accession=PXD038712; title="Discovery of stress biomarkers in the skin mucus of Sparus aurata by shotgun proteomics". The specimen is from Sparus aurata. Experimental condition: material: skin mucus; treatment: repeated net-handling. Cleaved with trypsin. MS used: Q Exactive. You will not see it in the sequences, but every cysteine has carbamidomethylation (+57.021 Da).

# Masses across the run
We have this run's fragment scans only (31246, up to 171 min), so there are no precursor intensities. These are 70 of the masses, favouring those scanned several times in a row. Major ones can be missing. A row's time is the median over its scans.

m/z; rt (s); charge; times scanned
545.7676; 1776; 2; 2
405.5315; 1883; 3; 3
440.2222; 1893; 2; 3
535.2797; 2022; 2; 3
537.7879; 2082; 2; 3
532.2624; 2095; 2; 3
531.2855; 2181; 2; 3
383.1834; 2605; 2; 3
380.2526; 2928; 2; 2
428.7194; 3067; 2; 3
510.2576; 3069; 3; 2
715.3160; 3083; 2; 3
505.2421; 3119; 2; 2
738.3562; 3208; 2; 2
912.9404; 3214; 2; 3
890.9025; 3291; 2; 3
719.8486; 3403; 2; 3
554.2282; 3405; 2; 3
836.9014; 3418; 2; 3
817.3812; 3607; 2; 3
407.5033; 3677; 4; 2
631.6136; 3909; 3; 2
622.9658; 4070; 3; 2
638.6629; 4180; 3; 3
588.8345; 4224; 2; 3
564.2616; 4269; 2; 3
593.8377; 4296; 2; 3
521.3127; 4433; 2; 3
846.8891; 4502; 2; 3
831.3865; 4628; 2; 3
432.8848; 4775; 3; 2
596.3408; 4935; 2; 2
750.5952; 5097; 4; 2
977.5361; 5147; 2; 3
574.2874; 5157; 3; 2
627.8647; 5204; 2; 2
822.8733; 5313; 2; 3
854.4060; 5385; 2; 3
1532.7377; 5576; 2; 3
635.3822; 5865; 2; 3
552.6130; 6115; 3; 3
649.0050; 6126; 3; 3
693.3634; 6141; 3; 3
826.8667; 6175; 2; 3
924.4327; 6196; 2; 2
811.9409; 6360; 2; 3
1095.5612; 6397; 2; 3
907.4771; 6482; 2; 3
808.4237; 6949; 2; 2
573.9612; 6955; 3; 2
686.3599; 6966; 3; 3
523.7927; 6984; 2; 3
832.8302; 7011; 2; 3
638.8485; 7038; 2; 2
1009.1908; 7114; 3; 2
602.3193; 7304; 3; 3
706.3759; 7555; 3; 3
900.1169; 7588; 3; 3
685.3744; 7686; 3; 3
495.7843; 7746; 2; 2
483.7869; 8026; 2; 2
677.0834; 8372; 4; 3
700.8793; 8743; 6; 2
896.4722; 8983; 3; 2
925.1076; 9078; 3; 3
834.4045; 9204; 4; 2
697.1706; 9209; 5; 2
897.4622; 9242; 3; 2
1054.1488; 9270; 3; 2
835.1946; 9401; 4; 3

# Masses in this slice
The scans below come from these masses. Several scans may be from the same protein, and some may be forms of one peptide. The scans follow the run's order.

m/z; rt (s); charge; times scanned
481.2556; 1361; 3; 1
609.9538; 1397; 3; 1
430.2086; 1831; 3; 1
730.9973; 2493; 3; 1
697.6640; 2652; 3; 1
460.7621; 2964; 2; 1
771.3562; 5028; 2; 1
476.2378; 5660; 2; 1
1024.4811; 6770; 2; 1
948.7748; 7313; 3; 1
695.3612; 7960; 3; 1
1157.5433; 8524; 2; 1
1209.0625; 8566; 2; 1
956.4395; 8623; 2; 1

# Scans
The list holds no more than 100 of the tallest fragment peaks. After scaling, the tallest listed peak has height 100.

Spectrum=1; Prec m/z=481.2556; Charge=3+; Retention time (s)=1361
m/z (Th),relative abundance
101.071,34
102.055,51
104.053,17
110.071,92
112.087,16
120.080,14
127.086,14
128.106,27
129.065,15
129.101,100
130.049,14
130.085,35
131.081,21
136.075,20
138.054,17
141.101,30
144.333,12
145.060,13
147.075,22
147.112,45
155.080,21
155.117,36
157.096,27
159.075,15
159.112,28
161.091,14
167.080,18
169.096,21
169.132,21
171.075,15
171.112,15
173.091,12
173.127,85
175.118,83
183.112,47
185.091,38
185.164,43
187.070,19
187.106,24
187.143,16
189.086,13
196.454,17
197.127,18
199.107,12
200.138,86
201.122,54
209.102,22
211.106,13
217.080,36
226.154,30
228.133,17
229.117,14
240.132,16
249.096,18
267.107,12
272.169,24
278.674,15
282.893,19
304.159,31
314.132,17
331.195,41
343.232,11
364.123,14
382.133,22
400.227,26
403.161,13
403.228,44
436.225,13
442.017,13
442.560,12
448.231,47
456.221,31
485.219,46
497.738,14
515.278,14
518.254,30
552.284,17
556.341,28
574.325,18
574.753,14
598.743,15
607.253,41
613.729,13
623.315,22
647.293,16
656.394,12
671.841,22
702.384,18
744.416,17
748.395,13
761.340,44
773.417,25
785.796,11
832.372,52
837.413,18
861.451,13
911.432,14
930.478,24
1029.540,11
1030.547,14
Ion assignments:
- 147.112: y1
- 331.195: y3
- 556.341: y5
- 278.674: y5(2+)
- 744.416: y7
- 930.478: y9
- 1029.540: y10
- 515.278: y10(2+)
- 623.315: y12(2+)
- 671.841: y13(2+)
- 448.231: y13(3+)
- 197.127: b2
- 129.101: y1-H2O
- 130.085: y1-NH3
- 157.096: y3-H2O(2+)
- 169.132: a2
- 102.055: imm E
- 1030.547: y10 iso1
Ranked matches:
1. VPSEVGESTPKPSK - fairly confident, 90%
Probable co-eluting peptide: NIDEHANEDVER [z=3] - y1 175.118, b2 228.133, y2 304.159, y3 403.228, y4 518.254, y5 647.293, y6 761.340, y7 832.372

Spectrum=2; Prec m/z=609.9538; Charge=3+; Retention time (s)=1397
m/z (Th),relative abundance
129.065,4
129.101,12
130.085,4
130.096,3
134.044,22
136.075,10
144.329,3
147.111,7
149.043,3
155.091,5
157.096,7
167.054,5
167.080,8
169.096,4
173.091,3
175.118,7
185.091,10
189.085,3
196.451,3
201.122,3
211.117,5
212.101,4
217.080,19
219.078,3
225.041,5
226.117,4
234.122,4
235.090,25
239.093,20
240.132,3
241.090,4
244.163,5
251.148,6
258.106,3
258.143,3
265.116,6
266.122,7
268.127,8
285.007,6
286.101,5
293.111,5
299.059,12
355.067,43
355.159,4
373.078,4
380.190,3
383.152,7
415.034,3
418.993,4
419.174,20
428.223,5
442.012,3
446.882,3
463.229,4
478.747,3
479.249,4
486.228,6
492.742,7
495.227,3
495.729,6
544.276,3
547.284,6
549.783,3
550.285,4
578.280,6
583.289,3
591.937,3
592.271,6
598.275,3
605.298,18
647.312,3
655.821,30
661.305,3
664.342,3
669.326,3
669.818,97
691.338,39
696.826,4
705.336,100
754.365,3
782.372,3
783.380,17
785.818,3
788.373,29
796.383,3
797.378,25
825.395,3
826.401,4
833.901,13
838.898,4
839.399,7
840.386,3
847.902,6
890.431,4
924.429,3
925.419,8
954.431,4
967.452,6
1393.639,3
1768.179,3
Ion assignments:
- 134.044: y1
- 235.090: y2
- 419.174: y4
- 486.228: b4
- 428.223: b7(2+)
- 492.742: b8(2+)
- 605.298: b10(2+)
- 669.818: b11(2+)
- 705.336: b12(2+)
- 797.378: b14(2+)
- 847.902: b15(2+)
- 217.080: y2-H2O
- 211.117: b2-NH3
- 967.452: b8-NH3
- 661.305: b11-NH3(2+)
- 696.826: b12-NH3(2+)
- 788.373: b14-H2O(2+)
- 838.898: b15-H2O(2+)
- 157.096: int PS-CO
- 167.080: int PS-H2O
- 169.096: int AP
- 185.091: int PS
- 189.085: int ST
- 226.117: int PQ
- 258.106: int QE
- 355.159: int EPQ
- 839.399: b15-H2O(2+) iso1
Ranked matches:
1. AREEVNREPQEAPSTD - confident, 99%

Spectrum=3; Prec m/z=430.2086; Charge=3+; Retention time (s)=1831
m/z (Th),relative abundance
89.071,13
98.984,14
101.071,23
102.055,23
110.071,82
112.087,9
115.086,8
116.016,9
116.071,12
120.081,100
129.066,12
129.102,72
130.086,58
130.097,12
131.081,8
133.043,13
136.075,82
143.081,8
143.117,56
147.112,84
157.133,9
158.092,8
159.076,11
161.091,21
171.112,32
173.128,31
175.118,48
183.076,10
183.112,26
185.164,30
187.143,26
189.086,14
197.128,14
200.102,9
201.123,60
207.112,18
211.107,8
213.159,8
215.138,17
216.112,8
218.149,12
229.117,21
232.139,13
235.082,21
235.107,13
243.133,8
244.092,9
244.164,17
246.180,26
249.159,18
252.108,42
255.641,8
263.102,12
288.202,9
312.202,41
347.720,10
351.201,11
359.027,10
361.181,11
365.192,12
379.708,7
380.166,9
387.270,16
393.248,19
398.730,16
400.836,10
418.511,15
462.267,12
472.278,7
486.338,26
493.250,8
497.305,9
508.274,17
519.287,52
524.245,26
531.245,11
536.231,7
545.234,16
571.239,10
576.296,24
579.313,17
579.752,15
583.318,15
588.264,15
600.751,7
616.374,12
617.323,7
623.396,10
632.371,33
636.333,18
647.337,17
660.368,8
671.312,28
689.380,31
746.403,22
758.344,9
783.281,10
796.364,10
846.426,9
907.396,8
Ion assignments:
- 147.112: y1
- 246.180: y2
- 393.248: y3
- 197.128: y3(2+)
- 508.274: y4
- 579.313: y5
- 636.333: y6
- 796.364: y7
- 531.245: y9(2+)
- 588.264: y10(2+)
- 365.192: b3
- 493.250: b4
- 129.102: y1-H2O
- 130.086: y1-NH3
- 907.396: y8-NH3
- 579.752: y10-NH3(2+)
- 211.107: b2-NH3
- 244.092: int GAD
- 380.166: int NHQ
- 101.071: imm Q
- 110.071: imm H
- 120.081: imm F
- 133.043: imm C(cam)
Ranked matches:
1. LNHQCGADFVK - confident, 99%

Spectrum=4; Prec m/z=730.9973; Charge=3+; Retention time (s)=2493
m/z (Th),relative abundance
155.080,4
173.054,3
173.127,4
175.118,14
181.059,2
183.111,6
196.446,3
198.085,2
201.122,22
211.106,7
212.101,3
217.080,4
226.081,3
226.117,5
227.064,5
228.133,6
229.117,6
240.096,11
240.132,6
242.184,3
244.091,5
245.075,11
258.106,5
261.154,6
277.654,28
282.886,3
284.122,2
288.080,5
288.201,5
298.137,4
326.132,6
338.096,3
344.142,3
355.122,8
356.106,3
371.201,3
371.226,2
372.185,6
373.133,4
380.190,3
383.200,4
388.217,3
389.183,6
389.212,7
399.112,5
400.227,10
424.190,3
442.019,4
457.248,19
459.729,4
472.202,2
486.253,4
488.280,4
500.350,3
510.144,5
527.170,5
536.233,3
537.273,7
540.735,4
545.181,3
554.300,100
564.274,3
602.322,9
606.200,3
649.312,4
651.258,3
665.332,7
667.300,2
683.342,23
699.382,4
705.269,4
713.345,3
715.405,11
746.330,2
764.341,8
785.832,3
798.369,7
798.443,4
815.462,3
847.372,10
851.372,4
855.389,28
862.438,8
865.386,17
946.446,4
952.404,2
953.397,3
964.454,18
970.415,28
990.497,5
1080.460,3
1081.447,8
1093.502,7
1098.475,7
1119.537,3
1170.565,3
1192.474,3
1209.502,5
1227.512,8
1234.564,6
Ion assignments:
- 175.118: y1
- 400.227: y3
- 457.248: y4
- 554.300: y5
- 277.654: y5(2+)
- 683.342: y6
- 798.369: y7
- 855.389: y8
- 970.415: y9
- 1098.475: y10
- 1227.512: y11
- 242.184: b2
- 371.226: b3
- 486.253: b4
- 649.312: b5
- 764.341: b6
- 865.386: b7
- 964.454: b8
- 1093.502: b9
- 383.200: y3-NH3
- 537.273: y5-NH3
- 665.332: y6-H2O
- 952.404: y9-H2O
- 953.397: y9-NH3
- 1080.460: y10-H2O
- 1081.447: y10-NH3
- 540.735: y10-H2O(2+)
- 1209.502: y11-H2O
- 746.330: b6-H2O
- 847.372: b7-H2O
- 424.190: b7-H2O(2+)
- 946.446: b8-H2O
- 155.080: int PG
- 173.054: int DG
- 173.127: int TV-CO
- 183.111: int TV-H2O
- 201.122: int TV
- 217.080: int DT
- 226.117: int PQ
- 227.064: int ED-H2O
- 240.096: int EQ-H2O
- 244.091: int QD
- 245.075: int ED
- 258.106: int EQ
- 284.122: int EPG
- 288.080: int DGD
- 355.122: int EQD-H2O
- 373.133: int EQD
- 380.190: int PGPQ
- 472.202: int VEQD
- 536.233: int KEDY
Ranked matches:
1. IKEDYDTVEQDGDEPGPQR - confident, 99%
Probable co-eluting peptide: EVDEQM[Oxidation]LNVQNK [z=2] - b2 229.117, y2 261.154, b3 344.142, y3 389.212, y4 488.280, y5 602.322, y6 715.405, y7 862.438, y8 990.497, y9 1119.537, y10 1234.564

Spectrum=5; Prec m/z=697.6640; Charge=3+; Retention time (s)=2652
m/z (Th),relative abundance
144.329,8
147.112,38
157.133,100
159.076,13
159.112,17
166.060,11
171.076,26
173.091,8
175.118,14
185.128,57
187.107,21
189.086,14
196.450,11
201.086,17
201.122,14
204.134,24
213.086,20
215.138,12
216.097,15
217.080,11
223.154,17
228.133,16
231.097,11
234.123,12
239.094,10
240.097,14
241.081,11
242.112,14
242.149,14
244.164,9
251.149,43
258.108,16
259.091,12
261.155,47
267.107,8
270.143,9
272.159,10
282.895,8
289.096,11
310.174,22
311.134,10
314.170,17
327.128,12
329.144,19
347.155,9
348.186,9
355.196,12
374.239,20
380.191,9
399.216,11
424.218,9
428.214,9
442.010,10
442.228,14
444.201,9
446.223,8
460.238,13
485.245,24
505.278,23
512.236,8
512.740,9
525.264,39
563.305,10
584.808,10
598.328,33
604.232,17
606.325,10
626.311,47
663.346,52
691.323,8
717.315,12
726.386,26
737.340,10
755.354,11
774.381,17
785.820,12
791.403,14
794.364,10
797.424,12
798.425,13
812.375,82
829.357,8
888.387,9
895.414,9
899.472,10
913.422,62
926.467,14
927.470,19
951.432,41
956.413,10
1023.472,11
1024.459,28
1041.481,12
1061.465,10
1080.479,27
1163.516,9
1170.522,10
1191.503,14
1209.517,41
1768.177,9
Ion assignments:
- 147.112: y1
- 310.174: y2
- 525.264: y5
- 626.311: y6
- 755.354: y7
- 812.375: y8
- 913.422: y9
- 1041.481: y10
- 1170.522: y11
- 187.107: b2
- 446.223: b5
- 737.340: y7-H2O
- 794.364: y8-H2O
- 895.414: y9-H2O
- 1023.472: y10-H2O
- 1024.459: y10-NH3
- 512.236: y10-H2O(2+)
- 270.143: b3-H2O
- 428.214: b5-H2O
- 159.112: a2
- 216.097: int TGG
- 272.159: int SAL
- 347.155: int STSA
- 512.740: y10-H2O(2+) iso1
Ranked matches:
1. VSTSALTSSSEQTGETGGTYK - confident, 99%

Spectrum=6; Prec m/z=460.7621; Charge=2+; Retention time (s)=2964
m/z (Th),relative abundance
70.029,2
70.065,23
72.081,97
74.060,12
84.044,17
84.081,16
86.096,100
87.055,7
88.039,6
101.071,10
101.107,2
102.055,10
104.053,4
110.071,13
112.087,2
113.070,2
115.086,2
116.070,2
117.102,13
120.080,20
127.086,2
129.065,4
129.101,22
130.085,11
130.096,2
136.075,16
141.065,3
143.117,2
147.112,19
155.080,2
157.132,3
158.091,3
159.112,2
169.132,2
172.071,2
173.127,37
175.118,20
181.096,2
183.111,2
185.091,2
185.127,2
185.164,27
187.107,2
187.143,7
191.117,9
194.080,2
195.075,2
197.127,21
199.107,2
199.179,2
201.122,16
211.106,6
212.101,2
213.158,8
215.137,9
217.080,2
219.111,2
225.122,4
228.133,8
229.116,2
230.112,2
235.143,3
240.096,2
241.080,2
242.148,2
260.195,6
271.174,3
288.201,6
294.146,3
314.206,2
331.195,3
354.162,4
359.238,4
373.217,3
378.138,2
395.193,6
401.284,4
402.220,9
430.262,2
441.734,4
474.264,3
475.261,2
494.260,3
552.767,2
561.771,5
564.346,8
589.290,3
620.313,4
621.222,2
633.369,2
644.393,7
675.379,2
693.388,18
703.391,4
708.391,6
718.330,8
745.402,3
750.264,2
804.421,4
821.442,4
Ion assignments:
- 175.118: y1
- 288.201: y2
- 401.284: y3
- 564.346: y4
- 693.388: y5
- 821.442: y6
- 228.133: b2
- 158.091: y1-NH3
- 271.174: y2-NH3
- 675.379: y5-H2O
- 804.421: y6-NH3
- 402.220: y6-H2O(2+)
- 211.106: b2-NH3
- 72.081: imm V
- 84.044: imm E-H2O
- 86.096: imm L/I
- 101.071: imm Q
- 102.055: imm E
- 112.087: imm R-NH3
- 136.075: imm Y
Ranked matches:
1. VQEYLIR - confident, 99%

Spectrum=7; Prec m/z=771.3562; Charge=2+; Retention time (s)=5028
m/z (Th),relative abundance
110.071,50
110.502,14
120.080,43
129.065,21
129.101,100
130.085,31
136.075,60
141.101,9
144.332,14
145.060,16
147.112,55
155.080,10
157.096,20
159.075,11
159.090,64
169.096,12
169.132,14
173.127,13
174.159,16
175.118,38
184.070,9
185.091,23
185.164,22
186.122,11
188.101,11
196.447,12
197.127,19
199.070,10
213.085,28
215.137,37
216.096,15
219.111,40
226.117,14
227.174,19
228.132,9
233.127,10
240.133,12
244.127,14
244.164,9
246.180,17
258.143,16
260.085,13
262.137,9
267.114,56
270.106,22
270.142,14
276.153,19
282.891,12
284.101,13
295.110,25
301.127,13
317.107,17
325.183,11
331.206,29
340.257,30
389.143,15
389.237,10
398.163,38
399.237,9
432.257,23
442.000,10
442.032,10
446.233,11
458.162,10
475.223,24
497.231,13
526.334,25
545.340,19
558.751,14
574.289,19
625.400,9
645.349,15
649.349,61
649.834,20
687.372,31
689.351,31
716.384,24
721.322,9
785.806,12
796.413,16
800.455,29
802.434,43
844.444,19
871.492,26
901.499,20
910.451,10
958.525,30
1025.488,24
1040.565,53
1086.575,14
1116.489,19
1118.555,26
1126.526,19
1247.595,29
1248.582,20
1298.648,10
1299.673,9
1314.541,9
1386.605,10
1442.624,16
Ion assignments:
- 175.118: y1
- 331.206: y3
- 446.233: y4
- 574.289: y5
- 687.372: y6
- 800.455: y7
- 871.492: y8
- 958.525: y9
- 1118.555: y10
- 1247.595: y11
- 295.110: b2
- 267.114: a2
- 136.075: imm Y
Ranked matches:
1. YMECSALLQDGVR - confident, 99%

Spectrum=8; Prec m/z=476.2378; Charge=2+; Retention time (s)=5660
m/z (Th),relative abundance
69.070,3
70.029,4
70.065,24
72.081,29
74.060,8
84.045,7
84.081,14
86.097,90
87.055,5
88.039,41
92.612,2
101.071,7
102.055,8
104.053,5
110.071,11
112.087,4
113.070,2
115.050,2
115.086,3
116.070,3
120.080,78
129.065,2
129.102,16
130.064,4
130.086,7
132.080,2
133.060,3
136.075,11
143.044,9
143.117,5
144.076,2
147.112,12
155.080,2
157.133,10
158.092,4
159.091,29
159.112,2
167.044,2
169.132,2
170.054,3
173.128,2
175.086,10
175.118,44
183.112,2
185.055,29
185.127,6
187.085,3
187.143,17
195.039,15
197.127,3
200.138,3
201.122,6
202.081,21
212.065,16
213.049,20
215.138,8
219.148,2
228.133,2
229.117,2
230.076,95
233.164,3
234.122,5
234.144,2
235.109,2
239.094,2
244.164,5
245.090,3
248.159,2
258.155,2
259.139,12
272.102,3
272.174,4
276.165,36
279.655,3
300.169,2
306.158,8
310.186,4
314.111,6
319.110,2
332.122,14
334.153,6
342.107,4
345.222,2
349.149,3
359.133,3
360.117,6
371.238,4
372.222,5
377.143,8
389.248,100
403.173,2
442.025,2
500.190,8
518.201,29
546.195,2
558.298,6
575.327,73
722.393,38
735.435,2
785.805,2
Ion assignments:
- 175.118: y1
- 276.165: y2
- 389.248: y3
- 575.327: y4
- 722.393: y5
- 230.076: b2
- 377.143: b3
- 158.092: y1-NH3
- 258.155: y2-H2O
- 259.139: y2-NH3
- 371.238: y3-H2O
- 372.222: y3-NH3
- 558.298: y4-NH3
- 279.655: y4-NH3(2+)
- 212.065: b2-H2O
- 213.049: b2-NH3
- 359.133: b3-H2O
- 360.117: b3-NH3
- 546.195: b4-NH3
- 88.039: a1
- 202.081: a2
- 349.149: a3
- 187.143: int LT-CO
- 197.127: int LT-H2O
- 215.138: int LT
- 272.174: int WL-CO
- 300.169: int WL
- 306.158: int FW-CO
- 334.153: int FW
- 74.060: imm T
- 86.097: imm L/I
- 87.055: imm N
- 112.087: imm R-NH3
- 120.080: imm F
- 159.091: imm W
Ranked matches:
1. DNFWLTR - confident, 99%

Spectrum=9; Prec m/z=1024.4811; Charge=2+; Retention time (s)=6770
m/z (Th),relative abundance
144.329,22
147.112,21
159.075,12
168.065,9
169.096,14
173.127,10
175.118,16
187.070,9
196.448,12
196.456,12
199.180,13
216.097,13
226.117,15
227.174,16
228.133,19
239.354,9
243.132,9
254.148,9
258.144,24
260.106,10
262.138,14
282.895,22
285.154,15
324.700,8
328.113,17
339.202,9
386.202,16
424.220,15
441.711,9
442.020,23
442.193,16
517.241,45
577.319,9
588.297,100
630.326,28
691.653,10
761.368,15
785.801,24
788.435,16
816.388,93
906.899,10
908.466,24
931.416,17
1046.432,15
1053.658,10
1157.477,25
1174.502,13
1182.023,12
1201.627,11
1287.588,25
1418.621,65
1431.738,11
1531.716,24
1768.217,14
Ion assignments:
- 147.112: y1
- 262.138: y2
- 588.297: y6
- 816.388: y8
- 931.416: y9
- 1046.432: y10
- 1174.502: y11
- 1287.588: y12
- 1418.621: y13
- 1531.716: y14
- 159.075: b2
- 258.144: b3
- 386.202: b4
- 517.241: b5
- 630.326: b6
- 761.368: b7
- 1157.477: y11-NH3
- 187.070: int AD
- 228.133: int VQ
- 260.106: int QM
- 285.154: int GVQ
- 328.113: int DDP
- 442.193: int PTGAD
Ranked matches:
1. TGVQMIMIQDDPMPTGADK - confident, 99%

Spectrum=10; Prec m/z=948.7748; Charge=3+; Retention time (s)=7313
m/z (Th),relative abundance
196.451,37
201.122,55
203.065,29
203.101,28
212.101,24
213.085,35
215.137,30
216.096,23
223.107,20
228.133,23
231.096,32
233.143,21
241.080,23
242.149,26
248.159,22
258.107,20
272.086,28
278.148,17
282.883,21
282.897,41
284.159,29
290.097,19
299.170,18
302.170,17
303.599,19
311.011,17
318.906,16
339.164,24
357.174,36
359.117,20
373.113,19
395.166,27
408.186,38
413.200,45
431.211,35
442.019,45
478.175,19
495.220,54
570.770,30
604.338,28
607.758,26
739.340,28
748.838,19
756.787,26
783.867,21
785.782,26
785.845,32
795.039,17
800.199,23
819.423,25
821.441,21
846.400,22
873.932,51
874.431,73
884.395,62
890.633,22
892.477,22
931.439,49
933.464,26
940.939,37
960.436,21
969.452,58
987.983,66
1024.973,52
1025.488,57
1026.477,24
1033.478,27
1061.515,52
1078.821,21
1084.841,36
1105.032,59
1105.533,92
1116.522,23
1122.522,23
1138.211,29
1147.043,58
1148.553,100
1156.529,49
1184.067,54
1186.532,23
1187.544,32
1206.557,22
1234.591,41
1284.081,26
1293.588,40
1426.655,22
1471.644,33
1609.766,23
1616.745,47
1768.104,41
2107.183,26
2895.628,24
Ion assignments:
- 604.338: y6
- 873.932: y16(2+)
- 931.439: y17(2+)
- 987.983: y18(2+)
- 1061.515: y19(2+)
- 1105.032: y20(2+)
- 1148.553: y21(2+)
- 1184.067: y22(2+)
- 1234.591: y23(2+)
- 203.065: b2
- 290.097: b3
- 478.175: b5
- 272.086: b3-H2O
- 359.117: b4-H2O
- 874.431: y16(2+) iso1
- 1105.533: y20(2+) iso1
Ranked matches:
1. SDSSTASSFLDNDELERTGIDLGTTGR - fairly confident, 90%

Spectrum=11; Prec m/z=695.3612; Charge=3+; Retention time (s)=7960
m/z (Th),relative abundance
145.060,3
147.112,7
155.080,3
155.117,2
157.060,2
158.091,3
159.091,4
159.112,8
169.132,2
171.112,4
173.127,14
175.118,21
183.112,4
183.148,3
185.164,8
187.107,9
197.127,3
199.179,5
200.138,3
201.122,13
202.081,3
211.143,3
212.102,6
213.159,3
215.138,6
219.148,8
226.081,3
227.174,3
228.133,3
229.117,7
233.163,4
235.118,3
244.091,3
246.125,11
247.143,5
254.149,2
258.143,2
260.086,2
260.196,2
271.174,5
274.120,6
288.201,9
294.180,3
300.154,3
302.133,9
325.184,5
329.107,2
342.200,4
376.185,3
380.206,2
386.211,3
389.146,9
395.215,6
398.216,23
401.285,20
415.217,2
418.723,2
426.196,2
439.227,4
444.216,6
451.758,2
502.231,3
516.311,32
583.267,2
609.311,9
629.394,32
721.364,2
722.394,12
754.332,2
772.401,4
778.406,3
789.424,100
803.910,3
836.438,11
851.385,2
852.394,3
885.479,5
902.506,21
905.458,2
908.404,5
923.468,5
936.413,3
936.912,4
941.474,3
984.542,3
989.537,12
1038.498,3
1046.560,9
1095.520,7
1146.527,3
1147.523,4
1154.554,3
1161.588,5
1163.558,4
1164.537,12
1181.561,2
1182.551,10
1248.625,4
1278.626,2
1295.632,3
Ion assignments:
- 175.118: y1
- 288.201: y2
- 401.285: y3
- 516.311: y4
- 629.394: y5
- 789.424: y6
- 395.215: y6(2+)
- 902.506: y7
- 451.758: y7(2+)
- 989.537: y8
- 1046.560: y9
- 1161.588: y10
- 1248.625: y11
- 398.216: b3
- 609.311: b5
- 722.394: b6
- 836.438: b7
- 418.723: b7(2+)
- 923.468: b8
- 1038.498: b9
- 1095.520: b10
- 1182.551: b11
- 1295.632: b12
- 158.091: y1-NH3
- 271.174: y2-NH3
- 772.401: y6-NH3
- 386.211: y6-H2O(2+)
- 885.479: y7-NH3
- 380.206: b3-H2O
- 905.458: b8-H2O
- 1164.537: b11-H2O
- 583.267: b11-NH3(2+)
- 233.163: a2
- 1154.554: a11
- 145.060: int GS
- 173.127: int SI-CO
- 183.112: int SI-H2O
- 199.179: int IL-CO
- 200.138: int NI-CO
- 201.122: int SI
- 202.081: int NS
- 212.102: int PN
- 227.174: int IL
- 228.133: int NI
- 229.117: int LD
- 235.118: int HP
- 246.125: int IC-CO
- 258.143: int GSI
- 260.086: int SN[Deamidated]G
- 274.120: int IC
- 325.184: int PNI
- 342.200: int LDI
- 389.146: int CLD
- 439.227: int PNIN
- 502.231: int ICLD
Ranked matches:
1. IFHPNINSN[Deamidated]GSICLDILR - confident, 99%

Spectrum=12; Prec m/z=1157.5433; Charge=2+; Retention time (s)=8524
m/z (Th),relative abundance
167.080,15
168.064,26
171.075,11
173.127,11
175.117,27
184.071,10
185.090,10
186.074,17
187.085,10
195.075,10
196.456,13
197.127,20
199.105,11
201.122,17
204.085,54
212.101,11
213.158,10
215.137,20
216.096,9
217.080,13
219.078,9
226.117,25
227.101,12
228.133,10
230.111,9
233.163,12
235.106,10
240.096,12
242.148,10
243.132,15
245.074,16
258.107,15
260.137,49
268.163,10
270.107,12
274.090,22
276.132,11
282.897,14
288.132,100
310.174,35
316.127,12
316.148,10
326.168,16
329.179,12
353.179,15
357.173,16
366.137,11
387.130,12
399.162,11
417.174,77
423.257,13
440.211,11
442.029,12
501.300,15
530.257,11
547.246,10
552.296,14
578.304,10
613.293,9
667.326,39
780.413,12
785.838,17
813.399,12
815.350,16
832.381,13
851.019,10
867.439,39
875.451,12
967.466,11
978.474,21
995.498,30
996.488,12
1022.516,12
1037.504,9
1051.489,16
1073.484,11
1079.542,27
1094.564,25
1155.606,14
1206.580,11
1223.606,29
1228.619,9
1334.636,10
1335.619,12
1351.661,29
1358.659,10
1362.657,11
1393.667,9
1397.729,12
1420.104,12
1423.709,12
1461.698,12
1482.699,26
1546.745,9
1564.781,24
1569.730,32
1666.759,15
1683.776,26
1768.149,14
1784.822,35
Ion assignments:
- 310.174: y2
- 423.257: y3
- 552.296: y4
- 667.326: y5
- 780.413: y6
- 867.439: y7
- 995.498: y8
- 1094.564: y9
- 1223.606: y10
- 1351.661: y11
- 1482.699: y12
- 1569.730: y13
- 1683.776: y14
- 1784.822: y15
- 288.132: b2
- 417.174: b3
- 530.257: b4
- 832.381: b7
- 978.474: y8-NH3
- 1206.580: y10-NH3
- 1334.636: y11-NH3
- 1666.759: y14-NH3
- 399.162: b3-H2O
- 613.293: b5-H2O
- 815.350: b7-NH3
- 260.137: a2
- 173.127: int SI-CO
- 197.127: int LT-H2O
- 201.122: int SI
- 215.137: int LT
- 216.096: int TN
- 217.080: int DE-CO
- 219.078: int SM
- 228.133: int VQ
- 230.111: int QE-CO
- 240.096: int QE-H2O
- 243.132: int EL
- 245.074: int DE
- 258.107: int QE
- 316.127: int WE
- 316.148: int SID
- 329.179: int LTN
- 357.173: int QEV
Ranked matches:
1. TWELTNSMQEVQSIDEIYK - confident, 99%

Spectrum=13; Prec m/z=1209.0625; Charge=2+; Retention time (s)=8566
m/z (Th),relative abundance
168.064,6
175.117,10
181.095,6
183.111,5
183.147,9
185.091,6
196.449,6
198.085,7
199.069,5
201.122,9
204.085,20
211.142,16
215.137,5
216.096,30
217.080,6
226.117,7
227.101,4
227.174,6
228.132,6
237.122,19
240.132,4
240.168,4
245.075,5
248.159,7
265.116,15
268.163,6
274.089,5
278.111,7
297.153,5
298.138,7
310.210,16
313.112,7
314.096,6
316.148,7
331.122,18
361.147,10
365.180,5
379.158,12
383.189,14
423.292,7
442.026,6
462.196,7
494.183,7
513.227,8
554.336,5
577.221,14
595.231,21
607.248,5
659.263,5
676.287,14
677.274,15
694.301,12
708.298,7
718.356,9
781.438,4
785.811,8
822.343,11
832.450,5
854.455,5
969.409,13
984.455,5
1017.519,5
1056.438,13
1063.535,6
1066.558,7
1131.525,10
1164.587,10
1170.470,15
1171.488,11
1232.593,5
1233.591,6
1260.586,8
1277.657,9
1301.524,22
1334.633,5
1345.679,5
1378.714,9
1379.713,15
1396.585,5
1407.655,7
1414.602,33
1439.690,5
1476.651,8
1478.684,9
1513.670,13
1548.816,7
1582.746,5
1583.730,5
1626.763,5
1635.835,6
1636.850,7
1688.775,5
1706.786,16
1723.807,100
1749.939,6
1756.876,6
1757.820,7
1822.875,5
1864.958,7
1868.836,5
Ion assignments:
- 248.159: y2
- 607.248: y5
- 708.298: y6
- 822.343: y7
- 969.409: y8
- 1056.438: y9
- 1301.524: y11
- 1414.602: y12
- 1513.670: y13
- 1626.763: y14
- 1723.807: y15
- 1822.875: y16
- 265.116: b2
- 379.158: b3
- 595.231: b5
- 694.301: b6
- 1396.585: y12-H2O
- 1706.786: y15-NH3
- 361.147: b3-H2O
- 462.196: b4-H2O
- 577.221: b5-H2O
- 676.287: b6-H2O
- 677.274: b6-NH3
- 237.122: a2
- 183.147: int PL-CO
- 198.085: int NT-H2O
- 199.069: int TD-H2O
- 211.142: int PL
- 216.096: int NT
- 217.080: int TD
- 245.075: int DE
- 278.111: int YN
- 298.138: int TDV-H2O
- 310.210: int VPL
- 313.112: int NTD-H2O
- 316.148: int TDV
- 331.122: int NTD
- 423.292: int PLVL
- 494.183: int YNTD
- 554.336: int PLVLM
Ranked matches:
1. TYNTDVPLVLMNSFNTDEDTK - confident, 99%

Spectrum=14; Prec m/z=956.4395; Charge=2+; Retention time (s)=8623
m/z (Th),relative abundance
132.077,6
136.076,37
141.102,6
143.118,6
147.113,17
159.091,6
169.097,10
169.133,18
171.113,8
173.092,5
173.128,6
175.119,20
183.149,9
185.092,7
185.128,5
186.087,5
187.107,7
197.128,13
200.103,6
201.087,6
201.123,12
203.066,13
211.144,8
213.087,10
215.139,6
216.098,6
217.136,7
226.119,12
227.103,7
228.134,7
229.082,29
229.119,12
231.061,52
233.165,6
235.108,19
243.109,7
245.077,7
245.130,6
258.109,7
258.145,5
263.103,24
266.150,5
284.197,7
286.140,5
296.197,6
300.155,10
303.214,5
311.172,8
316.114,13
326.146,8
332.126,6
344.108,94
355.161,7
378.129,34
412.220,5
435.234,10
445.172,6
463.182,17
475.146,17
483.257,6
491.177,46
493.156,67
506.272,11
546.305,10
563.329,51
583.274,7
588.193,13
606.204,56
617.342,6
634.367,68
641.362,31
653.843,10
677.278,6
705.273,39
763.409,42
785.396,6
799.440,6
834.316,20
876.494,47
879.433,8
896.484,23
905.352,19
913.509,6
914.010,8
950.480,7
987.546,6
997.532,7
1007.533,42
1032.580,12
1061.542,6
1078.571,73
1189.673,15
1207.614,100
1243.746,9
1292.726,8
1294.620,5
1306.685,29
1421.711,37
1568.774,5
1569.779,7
Ion assignments:
- 147.113: y1
- 303.214: y2
- 563.329: y4
- 634.367: y5
- 763.409: y6
- 876.494: y7
- 1007.533: y8
- 1078.571: y9
- 1207.614: y10
- 1306.685: y11
- 653.843: y11(2+)
- 1421.711: y12
- 1568.774: y13
- 229.082: b2
- 344.108: b3
- 491.177: b4
- 606.204: b5
- 705.273: b6
- 834.316: b7
- 905.352: b8
- 546.305: y4-NH3
- 617.342: y5-NH3
- 1061.542: y9-NH3
- 588.193: b5-H2O
- 201.087: a2
- 316.114: a3
- 463.182: a4
- 677.278: a6
- 141.102: int AP-CO
- 169.097: int AP
- 201.123: int VE-CO
- 203.066: int DD-CO
- 217.136: int ML-CO
- 229.119: int VE
- 231.061: int DD
- 235.108: int DF-CO
- 245.130: int ML
- 263.103: int DF
- 300.155: int VEA
- 332.126: int EAM
- 378.129: int DDF
- 493.156: int DDFD
- 136.076: imm Y
- 1569.779: y13 iso1
Ranked matches:
1. [Acetyl]-ADDFDVEAMLEAPYRK - confident, 99%

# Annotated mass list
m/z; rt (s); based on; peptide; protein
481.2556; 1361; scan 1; VPSEVGESTPKPSK; EXOSC10
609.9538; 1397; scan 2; AREEVNREPQEAPSTD; CHERP
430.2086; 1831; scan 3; LNHQCGADFVK; PGM3
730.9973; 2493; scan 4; IKEDYDTVEQDGDEPGPQR; RBM8A
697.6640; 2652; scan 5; VSTSALTSSSEQTGETGGTYK; Receptor-interacting serine/threonine-protein kinase 3-like (A0A671YB67)
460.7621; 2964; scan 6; VQEYLIR; UGP2
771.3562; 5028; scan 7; YMECSALLQDGVR; rhogd
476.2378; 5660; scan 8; DNFWLTR; ACTR2
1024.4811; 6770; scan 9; TGVQMIMIQDDPMPTGADK; FUBP3
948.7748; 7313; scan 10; SDSSTASSFLDNDELERTGIDLGTTGR; RBM39
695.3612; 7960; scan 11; IFHPNINSN[Deamidated]GSICLDILR; UBE2D1
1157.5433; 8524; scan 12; TWELTNSMQEVQSIDEIYK; COPS5
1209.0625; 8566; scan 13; TYNTDVPLVLMNSFNTDEDTK; UGP2
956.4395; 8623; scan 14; [Acetyl]-ADDFDVEAMLEAPYRK; RBM39

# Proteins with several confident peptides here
- Scans 6 and 13: 2 peptides of UTP--glucose-1-phosphate uridylyltransferase (UGP2, A0A671TX71). These scans cover residues 152-172 and 439-445 of its 508 residues.
- Scans 10 and 14: 2 peptides of RNA-binding protein 39 (RBM39, A0A671XHN3). These scans cover residues 2-17 and 309-335 of its 500 residues.